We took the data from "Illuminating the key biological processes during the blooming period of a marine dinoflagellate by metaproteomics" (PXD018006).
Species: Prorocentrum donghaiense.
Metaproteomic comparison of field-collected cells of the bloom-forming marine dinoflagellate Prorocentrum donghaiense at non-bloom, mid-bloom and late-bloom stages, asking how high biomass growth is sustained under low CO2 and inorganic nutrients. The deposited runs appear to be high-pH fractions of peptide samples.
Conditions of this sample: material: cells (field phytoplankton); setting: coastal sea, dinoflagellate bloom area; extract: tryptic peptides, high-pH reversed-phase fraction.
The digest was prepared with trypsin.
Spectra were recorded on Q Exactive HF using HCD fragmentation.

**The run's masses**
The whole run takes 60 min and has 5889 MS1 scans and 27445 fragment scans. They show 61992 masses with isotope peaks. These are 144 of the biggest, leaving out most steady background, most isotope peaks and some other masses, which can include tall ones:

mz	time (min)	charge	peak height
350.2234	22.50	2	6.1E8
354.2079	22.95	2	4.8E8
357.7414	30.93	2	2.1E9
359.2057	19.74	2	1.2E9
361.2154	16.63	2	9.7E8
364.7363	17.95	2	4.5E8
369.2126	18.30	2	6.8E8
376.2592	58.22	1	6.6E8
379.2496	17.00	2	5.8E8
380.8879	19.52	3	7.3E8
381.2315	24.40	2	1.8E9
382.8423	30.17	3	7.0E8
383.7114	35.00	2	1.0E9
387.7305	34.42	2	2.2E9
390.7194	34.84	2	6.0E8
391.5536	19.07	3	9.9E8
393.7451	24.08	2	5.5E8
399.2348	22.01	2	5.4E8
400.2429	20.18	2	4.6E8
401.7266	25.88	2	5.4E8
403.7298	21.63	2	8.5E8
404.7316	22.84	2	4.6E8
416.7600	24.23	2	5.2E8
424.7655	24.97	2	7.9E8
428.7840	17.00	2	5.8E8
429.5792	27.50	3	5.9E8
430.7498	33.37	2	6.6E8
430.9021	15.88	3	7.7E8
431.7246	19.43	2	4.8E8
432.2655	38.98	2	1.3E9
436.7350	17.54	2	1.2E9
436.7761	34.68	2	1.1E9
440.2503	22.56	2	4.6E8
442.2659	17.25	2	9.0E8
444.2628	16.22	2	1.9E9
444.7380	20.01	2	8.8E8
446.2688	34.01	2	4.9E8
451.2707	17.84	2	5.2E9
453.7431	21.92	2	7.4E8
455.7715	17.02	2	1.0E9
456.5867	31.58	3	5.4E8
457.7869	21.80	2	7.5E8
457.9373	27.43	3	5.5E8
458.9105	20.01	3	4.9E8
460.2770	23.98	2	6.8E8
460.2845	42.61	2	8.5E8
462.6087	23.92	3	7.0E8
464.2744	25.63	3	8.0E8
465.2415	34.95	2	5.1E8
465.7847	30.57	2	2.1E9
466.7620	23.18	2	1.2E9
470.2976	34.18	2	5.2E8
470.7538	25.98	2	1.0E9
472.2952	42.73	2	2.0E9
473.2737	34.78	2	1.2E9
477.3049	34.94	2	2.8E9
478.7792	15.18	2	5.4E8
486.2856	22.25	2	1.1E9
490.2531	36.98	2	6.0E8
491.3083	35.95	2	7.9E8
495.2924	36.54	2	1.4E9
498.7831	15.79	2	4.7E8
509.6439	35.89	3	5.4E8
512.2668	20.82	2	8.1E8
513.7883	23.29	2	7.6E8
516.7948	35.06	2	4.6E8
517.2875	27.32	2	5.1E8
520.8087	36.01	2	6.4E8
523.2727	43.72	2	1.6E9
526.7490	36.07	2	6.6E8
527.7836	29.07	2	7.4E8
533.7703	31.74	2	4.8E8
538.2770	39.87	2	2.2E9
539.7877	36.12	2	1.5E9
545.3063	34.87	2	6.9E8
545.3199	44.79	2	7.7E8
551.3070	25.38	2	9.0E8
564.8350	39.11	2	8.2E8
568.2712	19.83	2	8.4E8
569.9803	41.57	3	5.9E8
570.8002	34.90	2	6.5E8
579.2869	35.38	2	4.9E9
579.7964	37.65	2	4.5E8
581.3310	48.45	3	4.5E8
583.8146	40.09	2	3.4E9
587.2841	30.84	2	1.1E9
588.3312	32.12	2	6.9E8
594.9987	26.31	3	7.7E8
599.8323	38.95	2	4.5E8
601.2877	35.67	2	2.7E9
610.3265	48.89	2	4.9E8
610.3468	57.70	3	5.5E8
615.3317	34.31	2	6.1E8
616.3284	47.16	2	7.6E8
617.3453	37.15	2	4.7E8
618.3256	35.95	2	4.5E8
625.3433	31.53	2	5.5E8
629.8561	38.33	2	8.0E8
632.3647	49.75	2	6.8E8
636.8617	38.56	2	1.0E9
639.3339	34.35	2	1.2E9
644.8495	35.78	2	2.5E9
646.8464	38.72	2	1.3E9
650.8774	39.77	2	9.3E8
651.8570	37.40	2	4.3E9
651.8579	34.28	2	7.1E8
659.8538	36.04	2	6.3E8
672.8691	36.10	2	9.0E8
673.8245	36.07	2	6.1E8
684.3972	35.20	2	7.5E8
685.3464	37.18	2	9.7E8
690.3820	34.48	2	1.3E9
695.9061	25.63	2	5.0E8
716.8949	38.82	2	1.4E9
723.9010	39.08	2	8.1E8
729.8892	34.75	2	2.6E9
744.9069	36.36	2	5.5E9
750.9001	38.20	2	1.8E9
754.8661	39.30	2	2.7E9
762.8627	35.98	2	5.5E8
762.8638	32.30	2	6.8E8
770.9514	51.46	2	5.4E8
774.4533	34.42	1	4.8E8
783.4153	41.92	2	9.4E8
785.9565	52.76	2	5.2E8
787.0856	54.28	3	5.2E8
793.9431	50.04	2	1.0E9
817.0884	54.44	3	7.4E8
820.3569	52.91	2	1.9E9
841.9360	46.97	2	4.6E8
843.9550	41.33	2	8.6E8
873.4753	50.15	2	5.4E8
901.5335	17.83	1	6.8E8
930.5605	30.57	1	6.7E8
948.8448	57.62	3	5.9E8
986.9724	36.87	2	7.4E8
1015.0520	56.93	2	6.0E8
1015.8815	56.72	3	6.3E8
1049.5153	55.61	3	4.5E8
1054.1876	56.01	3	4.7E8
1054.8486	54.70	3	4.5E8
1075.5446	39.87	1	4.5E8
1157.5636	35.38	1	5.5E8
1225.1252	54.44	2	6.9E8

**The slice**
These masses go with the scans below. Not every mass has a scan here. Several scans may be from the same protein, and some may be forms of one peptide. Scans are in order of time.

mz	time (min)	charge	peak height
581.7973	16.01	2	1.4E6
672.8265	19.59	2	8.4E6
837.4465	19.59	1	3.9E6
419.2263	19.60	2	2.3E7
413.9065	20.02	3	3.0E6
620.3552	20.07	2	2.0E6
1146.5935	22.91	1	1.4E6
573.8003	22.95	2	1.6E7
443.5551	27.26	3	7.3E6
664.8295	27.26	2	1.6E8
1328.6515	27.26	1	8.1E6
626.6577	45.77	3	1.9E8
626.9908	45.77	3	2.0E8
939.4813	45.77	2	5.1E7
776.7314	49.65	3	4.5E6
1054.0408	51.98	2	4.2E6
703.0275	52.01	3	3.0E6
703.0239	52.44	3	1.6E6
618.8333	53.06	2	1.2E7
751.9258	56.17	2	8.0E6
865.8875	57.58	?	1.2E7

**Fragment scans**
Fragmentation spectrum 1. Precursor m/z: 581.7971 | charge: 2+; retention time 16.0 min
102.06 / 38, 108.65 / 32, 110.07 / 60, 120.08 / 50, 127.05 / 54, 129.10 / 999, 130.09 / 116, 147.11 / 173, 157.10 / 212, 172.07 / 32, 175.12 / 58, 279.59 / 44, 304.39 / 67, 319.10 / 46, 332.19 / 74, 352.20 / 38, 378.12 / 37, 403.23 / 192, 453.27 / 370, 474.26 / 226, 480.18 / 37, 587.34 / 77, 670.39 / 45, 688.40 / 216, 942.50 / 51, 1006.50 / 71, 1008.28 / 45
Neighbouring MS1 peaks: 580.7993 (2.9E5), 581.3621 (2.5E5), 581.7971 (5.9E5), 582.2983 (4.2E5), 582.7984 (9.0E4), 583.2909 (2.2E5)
Best hit: GVGNM(+15.99)TLAAGQK
Chance of being right: 0.99
Source protein: Uncharacterized protein (PCOR1329_LOCUS42162, A0ABN9TTJ4, Prorocentrum cordatum)
Fragment matches: y1 at 147.11, y3 at 332.19, y4 at 403.23, y5 at 474.26, y6 at 587.34, y7 at 688.40, y10 at 1006.50, b2 at 157.10, y1-NH3 at 130.09, y10-CH4SO at 942.50, a2 at 129.10, int. GN at 172.07

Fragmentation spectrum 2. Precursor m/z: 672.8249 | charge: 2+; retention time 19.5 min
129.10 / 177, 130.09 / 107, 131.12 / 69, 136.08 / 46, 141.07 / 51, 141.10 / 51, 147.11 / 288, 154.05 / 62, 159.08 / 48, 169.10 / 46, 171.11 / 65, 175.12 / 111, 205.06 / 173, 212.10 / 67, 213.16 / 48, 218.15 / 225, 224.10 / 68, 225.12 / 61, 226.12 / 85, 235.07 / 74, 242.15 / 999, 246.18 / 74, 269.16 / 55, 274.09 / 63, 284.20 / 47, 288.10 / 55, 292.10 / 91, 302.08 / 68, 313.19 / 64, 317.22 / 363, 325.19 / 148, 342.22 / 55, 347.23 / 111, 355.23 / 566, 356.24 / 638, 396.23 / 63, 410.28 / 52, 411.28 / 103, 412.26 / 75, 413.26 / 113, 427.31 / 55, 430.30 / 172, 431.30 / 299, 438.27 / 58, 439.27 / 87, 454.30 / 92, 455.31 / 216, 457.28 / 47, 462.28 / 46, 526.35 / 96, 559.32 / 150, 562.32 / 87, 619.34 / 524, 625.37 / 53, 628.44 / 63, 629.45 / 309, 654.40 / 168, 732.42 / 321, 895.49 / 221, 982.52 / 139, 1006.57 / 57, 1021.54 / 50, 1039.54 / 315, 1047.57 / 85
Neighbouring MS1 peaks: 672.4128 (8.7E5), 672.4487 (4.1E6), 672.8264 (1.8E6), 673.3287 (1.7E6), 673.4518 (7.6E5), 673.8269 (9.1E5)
Best hit: ASM(+15.99)GSYIGSQTVK
Chance of being right: 0.99
Source protein: Proteasome subunit beta (PCOR1329_LOCUS69665, A0ABN9WQM9, Prorocentrum cordatum)
Fragment matches: y1 at 147.11, y2 at 246.18, y3 at 347.23, y5 at 562.32, y6 at 619.34, y7 at 732.42, y8 at 895.49, y9 at 982.52, y10 at 1039.54, b2 at 159.08, y1-H2O at 129.10, y1-NH3 at 130.09, y4-H2O at 457.28, b2-H2O at 141.07, b3-H2O at 288.10, int. SM(+15.99)G-H2O at 274.09, int. SM(+15.99)G at 292.10, imm. Y at 136.08

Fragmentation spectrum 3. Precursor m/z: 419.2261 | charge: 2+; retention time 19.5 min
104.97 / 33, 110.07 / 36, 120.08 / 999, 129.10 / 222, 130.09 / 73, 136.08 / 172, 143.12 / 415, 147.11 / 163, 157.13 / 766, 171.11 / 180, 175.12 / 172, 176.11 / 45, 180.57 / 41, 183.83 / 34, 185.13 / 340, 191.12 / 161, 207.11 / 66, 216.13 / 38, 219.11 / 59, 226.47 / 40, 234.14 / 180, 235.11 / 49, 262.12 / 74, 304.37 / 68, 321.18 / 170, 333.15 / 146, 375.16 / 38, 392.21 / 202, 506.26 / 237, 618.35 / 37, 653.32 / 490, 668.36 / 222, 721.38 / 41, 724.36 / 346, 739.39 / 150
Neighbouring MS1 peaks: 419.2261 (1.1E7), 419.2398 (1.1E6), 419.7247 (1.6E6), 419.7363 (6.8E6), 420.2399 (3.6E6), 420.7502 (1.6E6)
Best hit: LAFNASSK
Chance of being right: 0.99
Source protein: Mitochondrial 2-oxoglutarate/malate carrier protein (PCOR1329_LOCUS76855, A0ABN9XIA0, Prorocentrum cordatum)
Fragment matches: y1 at 147.11, y2 at 234.14, y3 at 321.18, y4 at 392.21, y5 at 506.26, y6 at 653.32, y7 at 724.36, b2 at 185.13, y1-H2O at 129.10, y1-NH3 at 130.09, y2-H2O at 216.13, a2 at 157.13, int. AF-CO at 191.12, int. AF at 219.11, int. FN at 262.12, int. AFN at 333.15, imm. F at 120.08

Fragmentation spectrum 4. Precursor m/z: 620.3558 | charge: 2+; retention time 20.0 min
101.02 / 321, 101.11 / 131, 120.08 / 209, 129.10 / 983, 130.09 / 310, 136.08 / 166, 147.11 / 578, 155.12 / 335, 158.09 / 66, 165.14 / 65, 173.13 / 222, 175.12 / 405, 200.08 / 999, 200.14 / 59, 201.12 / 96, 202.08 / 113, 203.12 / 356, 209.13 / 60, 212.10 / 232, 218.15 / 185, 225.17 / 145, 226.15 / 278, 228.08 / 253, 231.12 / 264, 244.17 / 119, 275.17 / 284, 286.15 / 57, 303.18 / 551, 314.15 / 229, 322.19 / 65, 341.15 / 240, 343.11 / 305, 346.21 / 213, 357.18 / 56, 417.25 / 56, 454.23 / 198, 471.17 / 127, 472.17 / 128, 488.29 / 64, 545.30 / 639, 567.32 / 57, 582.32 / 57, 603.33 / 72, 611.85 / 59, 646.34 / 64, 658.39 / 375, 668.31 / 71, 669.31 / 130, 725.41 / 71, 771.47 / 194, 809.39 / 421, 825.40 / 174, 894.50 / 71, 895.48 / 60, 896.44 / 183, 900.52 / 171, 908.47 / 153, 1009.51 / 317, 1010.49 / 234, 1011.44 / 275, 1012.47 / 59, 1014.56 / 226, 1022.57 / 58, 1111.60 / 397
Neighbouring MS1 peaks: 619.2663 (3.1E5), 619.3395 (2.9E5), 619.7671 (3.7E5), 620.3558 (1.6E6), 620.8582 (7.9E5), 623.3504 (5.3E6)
Best hit: KPNELIGAAAGAK
Chance of being right: 0.99
Source protein: NADP-dependent oxidoreductase domain-containing protein (PCOR1329_LOCUS298, A0ABN9P765, Prorocentrum cordatum)
Fragment matches: y1 at 147.11, y2 at 218.15, y3 at 275.17, y4 at 346.21, y5 at 417.25, y6 at 488.29, y7 at 545.30, y8 at 658.39, y9 at 771.47, y10 at 900.52, y11 at 1014.56, y12 at 1111.60, b2 at 226.15, b5 at 582.32, b9 at 894.50, b11 at 1022.57, y1-H2O at 129.10, y1-NH3 at 130.09, y2-H2O at 200.14, y2-NH3 at 201.12, b2-NH3 at 209.13, b3-H2O at 322.19, a1 at 101.11, p-NH3(2+) at 611.85, int. PNE at 341.15, int. NEL at 357.18, int. PNEL at 454.23, int. PNELI at 567.32

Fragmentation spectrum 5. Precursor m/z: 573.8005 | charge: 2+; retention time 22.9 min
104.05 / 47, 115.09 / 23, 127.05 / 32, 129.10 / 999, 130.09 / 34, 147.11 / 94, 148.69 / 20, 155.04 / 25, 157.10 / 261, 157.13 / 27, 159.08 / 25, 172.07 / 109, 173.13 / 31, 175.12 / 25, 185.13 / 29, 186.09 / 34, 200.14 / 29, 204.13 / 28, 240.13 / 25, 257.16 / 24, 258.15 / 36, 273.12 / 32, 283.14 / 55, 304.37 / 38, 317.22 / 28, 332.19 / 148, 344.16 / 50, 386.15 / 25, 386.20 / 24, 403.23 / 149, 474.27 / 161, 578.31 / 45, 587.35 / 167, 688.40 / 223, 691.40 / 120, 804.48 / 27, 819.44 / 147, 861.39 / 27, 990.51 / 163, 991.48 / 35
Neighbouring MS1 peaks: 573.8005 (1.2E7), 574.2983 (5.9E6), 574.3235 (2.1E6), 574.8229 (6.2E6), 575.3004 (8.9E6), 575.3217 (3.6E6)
Relative to scan 1, this peptide measures about 15.99 Da lighter. Recurring here: that scan's b2, y1, y3, y4, y5, y6 and y7. Shifted by that mass: scan 1's y10 to 990.51.
Best hit: GVGNMTLAAGQK
Chance of being right: 0.99
Source protein: Uncharacterized protein (PCOR1329_LOCUS42162, A0ABN9TTJ4, Prorocentrum cordatum)
Fragment matches: y1 at 147.11, y3 at 332.19, y4 at 403.23, y5 at 474.27, y6 at 587.35, y7 at 688.40, y8 at 819.44, y10 at 990.51, b2 at 157.10, y1-NH3 at 130.09, y2-H2O at 257.16, y2-NH3 at 258.15, y4-NH3 at 386.20, a2 at 129.10, int. LA-CO at 157.13, int. GN at 172.07, int. LA at 185.13, int. GQ at 186.09, imm. M at 104.05

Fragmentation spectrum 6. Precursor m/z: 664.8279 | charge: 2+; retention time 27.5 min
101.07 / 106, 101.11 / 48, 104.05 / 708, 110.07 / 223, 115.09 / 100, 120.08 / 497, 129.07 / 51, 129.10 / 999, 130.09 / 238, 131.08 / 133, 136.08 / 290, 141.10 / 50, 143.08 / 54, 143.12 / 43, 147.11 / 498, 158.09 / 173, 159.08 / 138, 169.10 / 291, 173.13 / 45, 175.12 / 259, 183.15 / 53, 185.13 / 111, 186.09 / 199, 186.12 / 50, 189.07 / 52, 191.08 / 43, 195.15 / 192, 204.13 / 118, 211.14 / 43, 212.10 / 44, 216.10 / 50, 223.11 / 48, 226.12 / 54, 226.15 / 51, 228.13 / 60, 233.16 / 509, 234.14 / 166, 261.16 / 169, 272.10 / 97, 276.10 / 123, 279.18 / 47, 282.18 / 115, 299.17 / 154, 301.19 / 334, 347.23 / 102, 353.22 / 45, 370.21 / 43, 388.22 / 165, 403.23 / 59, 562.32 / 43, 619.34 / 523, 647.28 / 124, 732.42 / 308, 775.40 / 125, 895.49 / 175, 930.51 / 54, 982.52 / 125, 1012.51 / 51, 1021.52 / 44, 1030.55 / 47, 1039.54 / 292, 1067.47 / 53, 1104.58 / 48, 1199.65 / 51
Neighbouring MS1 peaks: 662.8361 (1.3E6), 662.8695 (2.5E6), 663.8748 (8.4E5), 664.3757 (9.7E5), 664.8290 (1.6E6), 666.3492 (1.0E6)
Against scan 2, this peptide measures about 15.99 Da lighter. The peaks in common include scan 2's y1, y3, y5, y6, y7, y8, y9 and y10.
Best hit: ASMGSYIGSQTVK
Chance of being right: 0.99
Source protein: Proteasome subunit beta (PCOR1329_LOCUS69665, A0ABN9WQM9, Prorocentrum cordatum)
Fragment matches: y1 at 147.11, y3 at 347.23, y5 at 562.32, y6 at 619.34, y7 at 732.42, y8 at 895.49, y9 at 982.52, y10 at 1039.54, b2 at 159.08, y1-H2O at 129.10, y1-NH3 at 130.09, b3-H2O at 272.10, a2 at 131.08, int. SMG at 276.10, imm. Q at 101.07, imm. K at 101.11, imm. M at 104.05, imm. Y at 136.08

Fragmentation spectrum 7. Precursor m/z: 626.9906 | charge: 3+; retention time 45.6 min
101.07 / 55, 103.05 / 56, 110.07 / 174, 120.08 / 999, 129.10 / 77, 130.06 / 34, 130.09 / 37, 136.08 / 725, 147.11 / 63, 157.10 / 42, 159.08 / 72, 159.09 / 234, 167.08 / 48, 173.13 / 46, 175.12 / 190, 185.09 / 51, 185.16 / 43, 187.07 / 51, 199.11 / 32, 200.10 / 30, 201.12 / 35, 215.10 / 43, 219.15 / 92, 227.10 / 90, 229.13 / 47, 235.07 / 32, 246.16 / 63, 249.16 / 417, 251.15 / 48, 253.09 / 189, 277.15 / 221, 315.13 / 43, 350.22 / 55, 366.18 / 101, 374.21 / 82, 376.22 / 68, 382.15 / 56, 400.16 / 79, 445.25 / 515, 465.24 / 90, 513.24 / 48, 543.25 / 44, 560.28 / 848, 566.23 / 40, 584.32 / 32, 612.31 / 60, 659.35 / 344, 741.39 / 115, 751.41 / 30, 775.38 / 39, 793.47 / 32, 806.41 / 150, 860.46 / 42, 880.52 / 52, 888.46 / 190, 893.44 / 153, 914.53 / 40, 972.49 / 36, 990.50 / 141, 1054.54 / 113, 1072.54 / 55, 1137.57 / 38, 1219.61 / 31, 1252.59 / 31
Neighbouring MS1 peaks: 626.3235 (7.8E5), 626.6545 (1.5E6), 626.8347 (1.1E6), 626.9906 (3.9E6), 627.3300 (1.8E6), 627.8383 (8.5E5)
Best hit: YLVIHDFPSFVDAQAR picked at isotope +1
Chance of being right: 0.99
Source protein: Alpha-1,4 glucan phosphorylase (PCOR1329_LOCUS20764, A0ABN9RHF7, Prorocentrum cordatum)
Fragment matches: y1 at 175.12, y2 at 246.16, y3 at 374.21, y4 at 445.25, y5 at 560.28, y6 at 659.35, y7 at 806.41, y8 at 893.44, y9 at 990.50, y10 at 1137.57, y11 at 1252.59, b2 at 277.15, b3 at 376.22, b6 at 741.39, b7 at 888.46, b9 at 1072.54, b10 at 1219.61, y2-NH3 at 229.13, y5-NH3 at 543.25, y9-H2O at 972.49, b9-H2O at 1054.54, a2 at 249.16, a7 at 860.46, int. PS-CO at 157.10, int. DA-CO at 159.08, int. PS-H2O at 167.08, int. PS at 185.09, int. DA at 187.07, int. AQ at 200.10, int. VD at 215.10, int. IH at 251.15, int. HD at 253.09, int. DAQ at 315.13, int. VIH at 350.22, int. IHD at 366.18, int. HDF at 400.16, int. VIHD at 465.24, imm. Q at 101.07, imm. H at 110.07, imm. F at 120.08, imm. Y at 136.08

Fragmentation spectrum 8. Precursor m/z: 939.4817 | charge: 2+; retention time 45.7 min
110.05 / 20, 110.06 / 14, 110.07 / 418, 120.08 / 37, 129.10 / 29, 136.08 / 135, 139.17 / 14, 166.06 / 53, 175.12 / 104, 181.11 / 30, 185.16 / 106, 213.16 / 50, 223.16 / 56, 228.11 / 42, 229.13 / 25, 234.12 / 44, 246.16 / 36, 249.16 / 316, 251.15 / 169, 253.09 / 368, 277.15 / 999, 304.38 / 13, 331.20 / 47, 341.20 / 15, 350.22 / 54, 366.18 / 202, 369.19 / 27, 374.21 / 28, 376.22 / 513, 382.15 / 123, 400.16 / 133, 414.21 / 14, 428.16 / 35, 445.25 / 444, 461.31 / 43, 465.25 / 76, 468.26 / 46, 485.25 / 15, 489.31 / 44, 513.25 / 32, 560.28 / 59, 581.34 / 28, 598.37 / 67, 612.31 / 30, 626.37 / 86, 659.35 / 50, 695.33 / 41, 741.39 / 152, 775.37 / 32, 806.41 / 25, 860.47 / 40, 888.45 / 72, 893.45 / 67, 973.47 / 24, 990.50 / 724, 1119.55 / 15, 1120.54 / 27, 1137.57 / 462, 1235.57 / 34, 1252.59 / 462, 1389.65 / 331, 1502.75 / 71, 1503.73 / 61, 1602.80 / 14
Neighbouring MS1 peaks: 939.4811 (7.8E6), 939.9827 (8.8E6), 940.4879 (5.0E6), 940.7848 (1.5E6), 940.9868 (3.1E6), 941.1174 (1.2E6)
Best hit: YLVIHDFPSFVDAQAR
Chance of being right: 0.99
Source protein: Alpha-1,4 glucan phosphorylase (PCOR1329_LOCUS20764, A0ABN9RHF7, Prorocentrum cordatum)
Fragment matches: y1 at 175.12, y2 at 246.16, y3 at 374.21, y4 at 445.25, y5 at 560.28, y6 at 659.35, y7 at 806.41, y8 at 893.45, y9 at 990.50, y10 at 1137.57, y11 at 1252.59, y12 at 1389.65, y12(2+) at 695.33, y13 at 1502.75, b2 at 277.15, b3 at 376.22, b4 at 489.31, b5 at 626.37, b6 at 741.39, b7 at 888.45, y2-NH3 at 229.13, y9-NH3 at 973.47, y10-H2O at 1119.55, y10-NH3 at 1120.54, y11-NH3 at 1235.57, a2 at 249.16, a4 at 461.31, a5 at 598.37, a7 at 860.47, int. LV-CO at 185.16, int. LV at 213.16, int. IH-CO at 223.16, int. IH at 251.15, int. HD at 253.09, int. VIH at 350.22, int. IHD at 366.18, int. HDF at 400.16, int. VIHD at 465.25, imm. H at 110.07, imm. F at 120.08, imm. Y at 136.08

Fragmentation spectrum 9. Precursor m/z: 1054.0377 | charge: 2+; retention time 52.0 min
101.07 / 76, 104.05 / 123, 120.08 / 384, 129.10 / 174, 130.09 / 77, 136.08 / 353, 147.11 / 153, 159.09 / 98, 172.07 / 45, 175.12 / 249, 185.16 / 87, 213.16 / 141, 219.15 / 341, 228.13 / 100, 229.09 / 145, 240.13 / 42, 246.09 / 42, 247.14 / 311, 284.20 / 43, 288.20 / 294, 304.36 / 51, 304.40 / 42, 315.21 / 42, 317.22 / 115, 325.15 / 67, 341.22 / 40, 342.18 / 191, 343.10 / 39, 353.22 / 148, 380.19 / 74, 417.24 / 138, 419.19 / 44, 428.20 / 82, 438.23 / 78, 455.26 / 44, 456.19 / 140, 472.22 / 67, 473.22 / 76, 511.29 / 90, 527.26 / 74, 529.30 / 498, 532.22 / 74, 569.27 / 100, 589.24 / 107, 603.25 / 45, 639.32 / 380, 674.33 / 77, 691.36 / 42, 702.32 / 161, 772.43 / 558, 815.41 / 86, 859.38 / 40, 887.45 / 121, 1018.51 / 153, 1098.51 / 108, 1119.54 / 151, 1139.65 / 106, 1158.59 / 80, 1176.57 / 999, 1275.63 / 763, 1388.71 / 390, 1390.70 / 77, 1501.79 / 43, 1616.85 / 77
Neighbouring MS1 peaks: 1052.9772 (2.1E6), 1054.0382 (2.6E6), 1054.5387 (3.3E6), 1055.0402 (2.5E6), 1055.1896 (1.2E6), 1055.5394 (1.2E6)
Best hit: FVMNGGLIVGTMDGANIEIR
Chance of being right: 0.99
Source protein: Alpha-1,4 glucan phosphorylase (PCOR1329_LOCUS20764, A0ABN9RHF7, Prorocentrum cordatum)
Fragment matches: y1 at 175.12, y2 at 288.20, y3 at 417.24, y7 at 772.43, y8 at 887.45, y9 at 1018.51, y10 at 1119.54, y11 at 1176.57, y12 at 1275.63, y13 at 1388.71, y14 at 1501.79, b2 at 247.14, b5-NH3 at 532.22, b6-NH3 at 589.24, b7-NH3 at 702.32, b8-NH3 at 815.41, a2 at 219.15, int. NG at 172.07, int. IV-CO at 185.16, int. IV at 213.16, int. NI at 228.13, int. NGG at 229.09, int. MN at 246.09, int. GLI at 284.20, int. GGLI at 341.22, int. NGGL at 342.18, imm. M at 104.05, imm. F at 120.08

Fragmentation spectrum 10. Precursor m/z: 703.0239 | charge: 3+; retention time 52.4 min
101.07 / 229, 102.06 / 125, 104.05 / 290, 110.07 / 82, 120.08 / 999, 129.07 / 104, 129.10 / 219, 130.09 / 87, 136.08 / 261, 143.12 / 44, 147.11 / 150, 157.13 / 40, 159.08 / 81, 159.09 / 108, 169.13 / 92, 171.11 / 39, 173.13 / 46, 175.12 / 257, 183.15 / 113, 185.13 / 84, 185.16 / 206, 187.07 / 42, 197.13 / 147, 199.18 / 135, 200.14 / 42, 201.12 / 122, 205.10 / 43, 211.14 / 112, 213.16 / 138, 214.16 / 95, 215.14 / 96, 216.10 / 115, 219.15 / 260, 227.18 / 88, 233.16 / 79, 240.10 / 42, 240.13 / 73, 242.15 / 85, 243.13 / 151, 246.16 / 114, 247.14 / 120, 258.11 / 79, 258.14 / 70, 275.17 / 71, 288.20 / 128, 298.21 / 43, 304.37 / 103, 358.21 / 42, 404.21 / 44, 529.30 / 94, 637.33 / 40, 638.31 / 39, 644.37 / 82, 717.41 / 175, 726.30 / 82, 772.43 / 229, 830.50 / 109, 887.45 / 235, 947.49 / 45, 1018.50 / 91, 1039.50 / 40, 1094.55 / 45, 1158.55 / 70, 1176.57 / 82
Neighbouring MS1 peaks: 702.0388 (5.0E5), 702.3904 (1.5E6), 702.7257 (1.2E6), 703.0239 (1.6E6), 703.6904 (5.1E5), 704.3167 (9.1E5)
Same neutral mass as scan 9, at another charge and at about the same time. Recurring here: scan 9's b2, y1, y2, y7, y8, y9 and y11.
Best hit: FVMNGGLIVGTMDGANIEIR
Chance of being right: 0.99
Source protein: Alpha-1,4 glucan phosphorylase (PCOR1329_LOCUS20764, A0ABN9RHF7, Prorocentrum cordatum)
Fragment matches: y1 at 175.12, y2 at 288.20, y5 at 644.37, y6(2+) at 358.21, y7 at 772.43, y8 at 887.45, y9 at 1018.50, y11 at 1176.57, y12(2+) at 638.31, b2 at 247.14, y11-H2O at 1158.55, a2 at 219.15, int. VGT-H2O at 240.13, int. VGT at 258.14, imm. E at 102.06, imm. M at 104.05, imm. F at 120.08

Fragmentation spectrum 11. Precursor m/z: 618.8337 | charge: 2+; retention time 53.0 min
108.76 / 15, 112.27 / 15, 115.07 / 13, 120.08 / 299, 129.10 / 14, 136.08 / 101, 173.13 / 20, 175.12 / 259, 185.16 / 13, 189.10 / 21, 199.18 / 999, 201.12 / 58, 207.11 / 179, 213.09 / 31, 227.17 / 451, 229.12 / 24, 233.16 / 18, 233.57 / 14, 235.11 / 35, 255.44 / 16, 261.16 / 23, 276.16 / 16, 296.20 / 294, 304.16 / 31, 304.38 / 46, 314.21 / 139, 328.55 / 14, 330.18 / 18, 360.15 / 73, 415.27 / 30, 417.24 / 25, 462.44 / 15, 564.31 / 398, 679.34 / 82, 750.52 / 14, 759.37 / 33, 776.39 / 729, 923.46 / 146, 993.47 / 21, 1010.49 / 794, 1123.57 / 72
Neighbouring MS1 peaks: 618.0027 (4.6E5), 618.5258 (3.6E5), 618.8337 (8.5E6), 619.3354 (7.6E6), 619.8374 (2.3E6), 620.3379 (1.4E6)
Best hit: LLSFPDFLER
Chance of being right: 0.99
Source protein: AAA+ ATPase domain-containing protein (PCOR1329_LOCUS37376, A0ABN9TB58, Prorocentrum cordatum)
Fragment matches: y1 at 175.12, y2 at 304.16, y3 at 417.24, y4 at 564.31, y5 at 679.34, y6 at 776.39, y7 at 923.46, y8 at 1010.49, y9 at 1123.57, b2 at 227.17, b3 at 314.21, y6-NH3 at 759.37, y8-NH3 at 993.47, b3-H2O at 296.20, a2 at 199.18, int. LS at 201.12, int. SF-CO at 207.11, int. PD at 213.09, int. FL-CO at 233.16, int. SF at 235.11, int. FL at 261.16, int. FPD at 360.15, imm. F at 120.08

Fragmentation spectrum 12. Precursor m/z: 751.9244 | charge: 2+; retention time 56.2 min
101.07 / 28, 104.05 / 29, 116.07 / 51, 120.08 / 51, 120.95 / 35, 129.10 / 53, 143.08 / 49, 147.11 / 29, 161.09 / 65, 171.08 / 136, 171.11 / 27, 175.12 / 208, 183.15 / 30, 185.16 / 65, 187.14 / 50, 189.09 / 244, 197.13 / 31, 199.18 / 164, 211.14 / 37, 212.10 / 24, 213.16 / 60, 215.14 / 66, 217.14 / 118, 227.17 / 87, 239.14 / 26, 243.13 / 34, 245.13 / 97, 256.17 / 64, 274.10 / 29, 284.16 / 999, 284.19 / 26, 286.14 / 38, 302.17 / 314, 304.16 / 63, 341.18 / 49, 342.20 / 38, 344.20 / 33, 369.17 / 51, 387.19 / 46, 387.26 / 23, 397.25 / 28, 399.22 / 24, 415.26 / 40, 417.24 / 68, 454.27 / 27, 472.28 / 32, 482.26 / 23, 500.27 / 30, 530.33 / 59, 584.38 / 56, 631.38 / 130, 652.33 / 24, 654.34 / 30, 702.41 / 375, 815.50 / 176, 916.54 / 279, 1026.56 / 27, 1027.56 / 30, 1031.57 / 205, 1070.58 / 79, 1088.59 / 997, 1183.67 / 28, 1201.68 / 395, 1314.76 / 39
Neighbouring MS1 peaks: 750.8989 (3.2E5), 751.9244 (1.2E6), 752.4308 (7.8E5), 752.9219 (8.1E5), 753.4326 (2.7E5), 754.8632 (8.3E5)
Best hit: STILGDTIATLLER
Chance of being right: 0.99
Source protein: arginine--tRNA ligase (PCOR1329_LOCUS36502, A0ABN9T8K6, Prorocentrum cordatum)
Fragment matches: y1 at 175.12, y2 at 304.16, y3 at 417.24, y4 at 530.33, y5 at 631.38, y6 at 702.41, y7 at 815.50, y8 at 916.54, y9 at 1031.57, y10 at 1088.59, y11 at 1201.68, y12 at 1314.76, b2 at 189.09, b3 at 302.17, b4 at 415.26, b5 at 472.28, y10-H2O at 1070.58, y11-H2O at 1183.67, b2-H2O at 171.08, b3-H2O at 284.16, b4-H2O at 397.25, b5-H2O at 454.27, a2 at 161.09, a4 at 387.26, int. LG at 171.11, int. TI-CO at 187.14, int. TI-H2O at 197.13, int. IL-CO at 199.18, int. TI at 215.14, int. IL at 227.17, int. LE at 243.13, int. GDT at 274.10, int. LGD at 286.14, int. LGDT at 387.19, int. ILGD at 399.22

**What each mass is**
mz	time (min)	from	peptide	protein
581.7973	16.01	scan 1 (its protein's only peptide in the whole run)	GVGNM(+15.99)TLAAGQK	Uncharacterized protein (A0ABN9TTJ4) (rests on one peptide)
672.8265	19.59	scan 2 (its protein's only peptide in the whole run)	ASM(+15.99)GSYIGSQTVK	Proteasome subunit beta (A0ABN9WQM9) (rests on one peptide)
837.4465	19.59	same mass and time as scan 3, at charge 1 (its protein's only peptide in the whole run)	LAFNASSK	Mitochondrial 2-oxoglutarate/malate carrier protein (A0ABN9XIA0) (rests on one peptide)
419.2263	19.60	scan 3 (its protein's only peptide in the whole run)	LAFNASSK	Mitochondrial 2-oxoglutarate/malate carrier protein (A0ABN9XIA0) (rests on one peptide)
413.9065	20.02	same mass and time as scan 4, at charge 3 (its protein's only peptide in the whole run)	KPNELIGAAAGAK	NADP-dependent oxidoreductase domain-containing protein (A0ABN9P765) (rests on one peptide)
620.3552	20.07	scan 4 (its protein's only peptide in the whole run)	KPNELIGAAAGAK	NADP-dependent oxidoreductase domain-containing protein (A0ABN9P765) (rests on one peptide)
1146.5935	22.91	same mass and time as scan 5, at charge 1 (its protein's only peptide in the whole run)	GVGNMTLAAGQK	Uncharacterized protein (A0ABN9TTJ4) (rests on one peptide)
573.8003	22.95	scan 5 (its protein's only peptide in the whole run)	GVGNMTLAAGQK	Uncharacterized protein (A0ABN9TTJ4) (rests on one peptide)
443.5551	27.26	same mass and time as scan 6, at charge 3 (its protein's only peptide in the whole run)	ASMGSYIGSQTVK	Proteasome subunit beta (A0ABN9WQM9) (rests on one peptide)
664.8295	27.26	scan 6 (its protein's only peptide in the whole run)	ASMGSYIGSQTVK	Proteasome subunit beta (A0ABN9WQM9) (rests on one peptide)
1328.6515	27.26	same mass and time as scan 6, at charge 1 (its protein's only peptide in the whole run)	ASMGSYIGSQTVK	Proteasome subunit beta (A0ABN9WQM9) (rests on one peptide)
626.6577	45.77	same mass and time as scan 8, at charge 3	YLVIHDFPSFVDAQAR	Alpha-1,4 glucan phosphorylase (A0ABN9RHF7)
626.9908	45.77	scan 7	YLVIHDFPSFVDAQAR picked at isotope +1	Alpha-1,4 glucan phosphorylase (A0ABN9RHF7)
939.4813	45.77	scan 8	YLVIHDFPSFVDAQAR	Alpha-1,4 glucan phosphorylase (A0ABN9RHF7)
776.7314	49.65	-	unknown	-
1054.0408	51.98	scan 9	FVMNGGLIVGTMDGANIEIR	Alpha-1,4 glucan phosphorylase (A0ABN9RHF7)
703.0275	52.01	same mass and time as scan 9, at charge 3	FVMNGGLIVGTMDGANIEIR	Alpha-1,4 glucan phosphorylase (A0ABN9RHF7)
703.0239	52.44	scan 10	FVMNGGLIVGTMDGANIEIR	Alpha-1,4 glucan phosphorylase (A0ABN9RHF7)
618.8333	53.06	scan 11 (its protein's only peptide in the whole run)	LLSFPDFLER	AAA+ ATPase domain-containing protein (A0ABN9TB58) (rests on one peptide)
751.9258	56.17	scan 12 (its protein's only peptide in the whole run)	STILGDTIATLLER	arginine--tRNA ligase (A0ABN9T8K6) (rests on one peptide)
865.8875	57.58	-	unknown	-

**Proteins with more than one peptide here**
- Scans 7, 8, 9 and 10: 2 peptides of Alpha-1,4 glucan phosphorylase (PCOR1329_LOCUS20764, A0ABN9RHF7, Prorocentrum cordatum). These scans cover residues 684-703 and 783-798 of its 854 residues.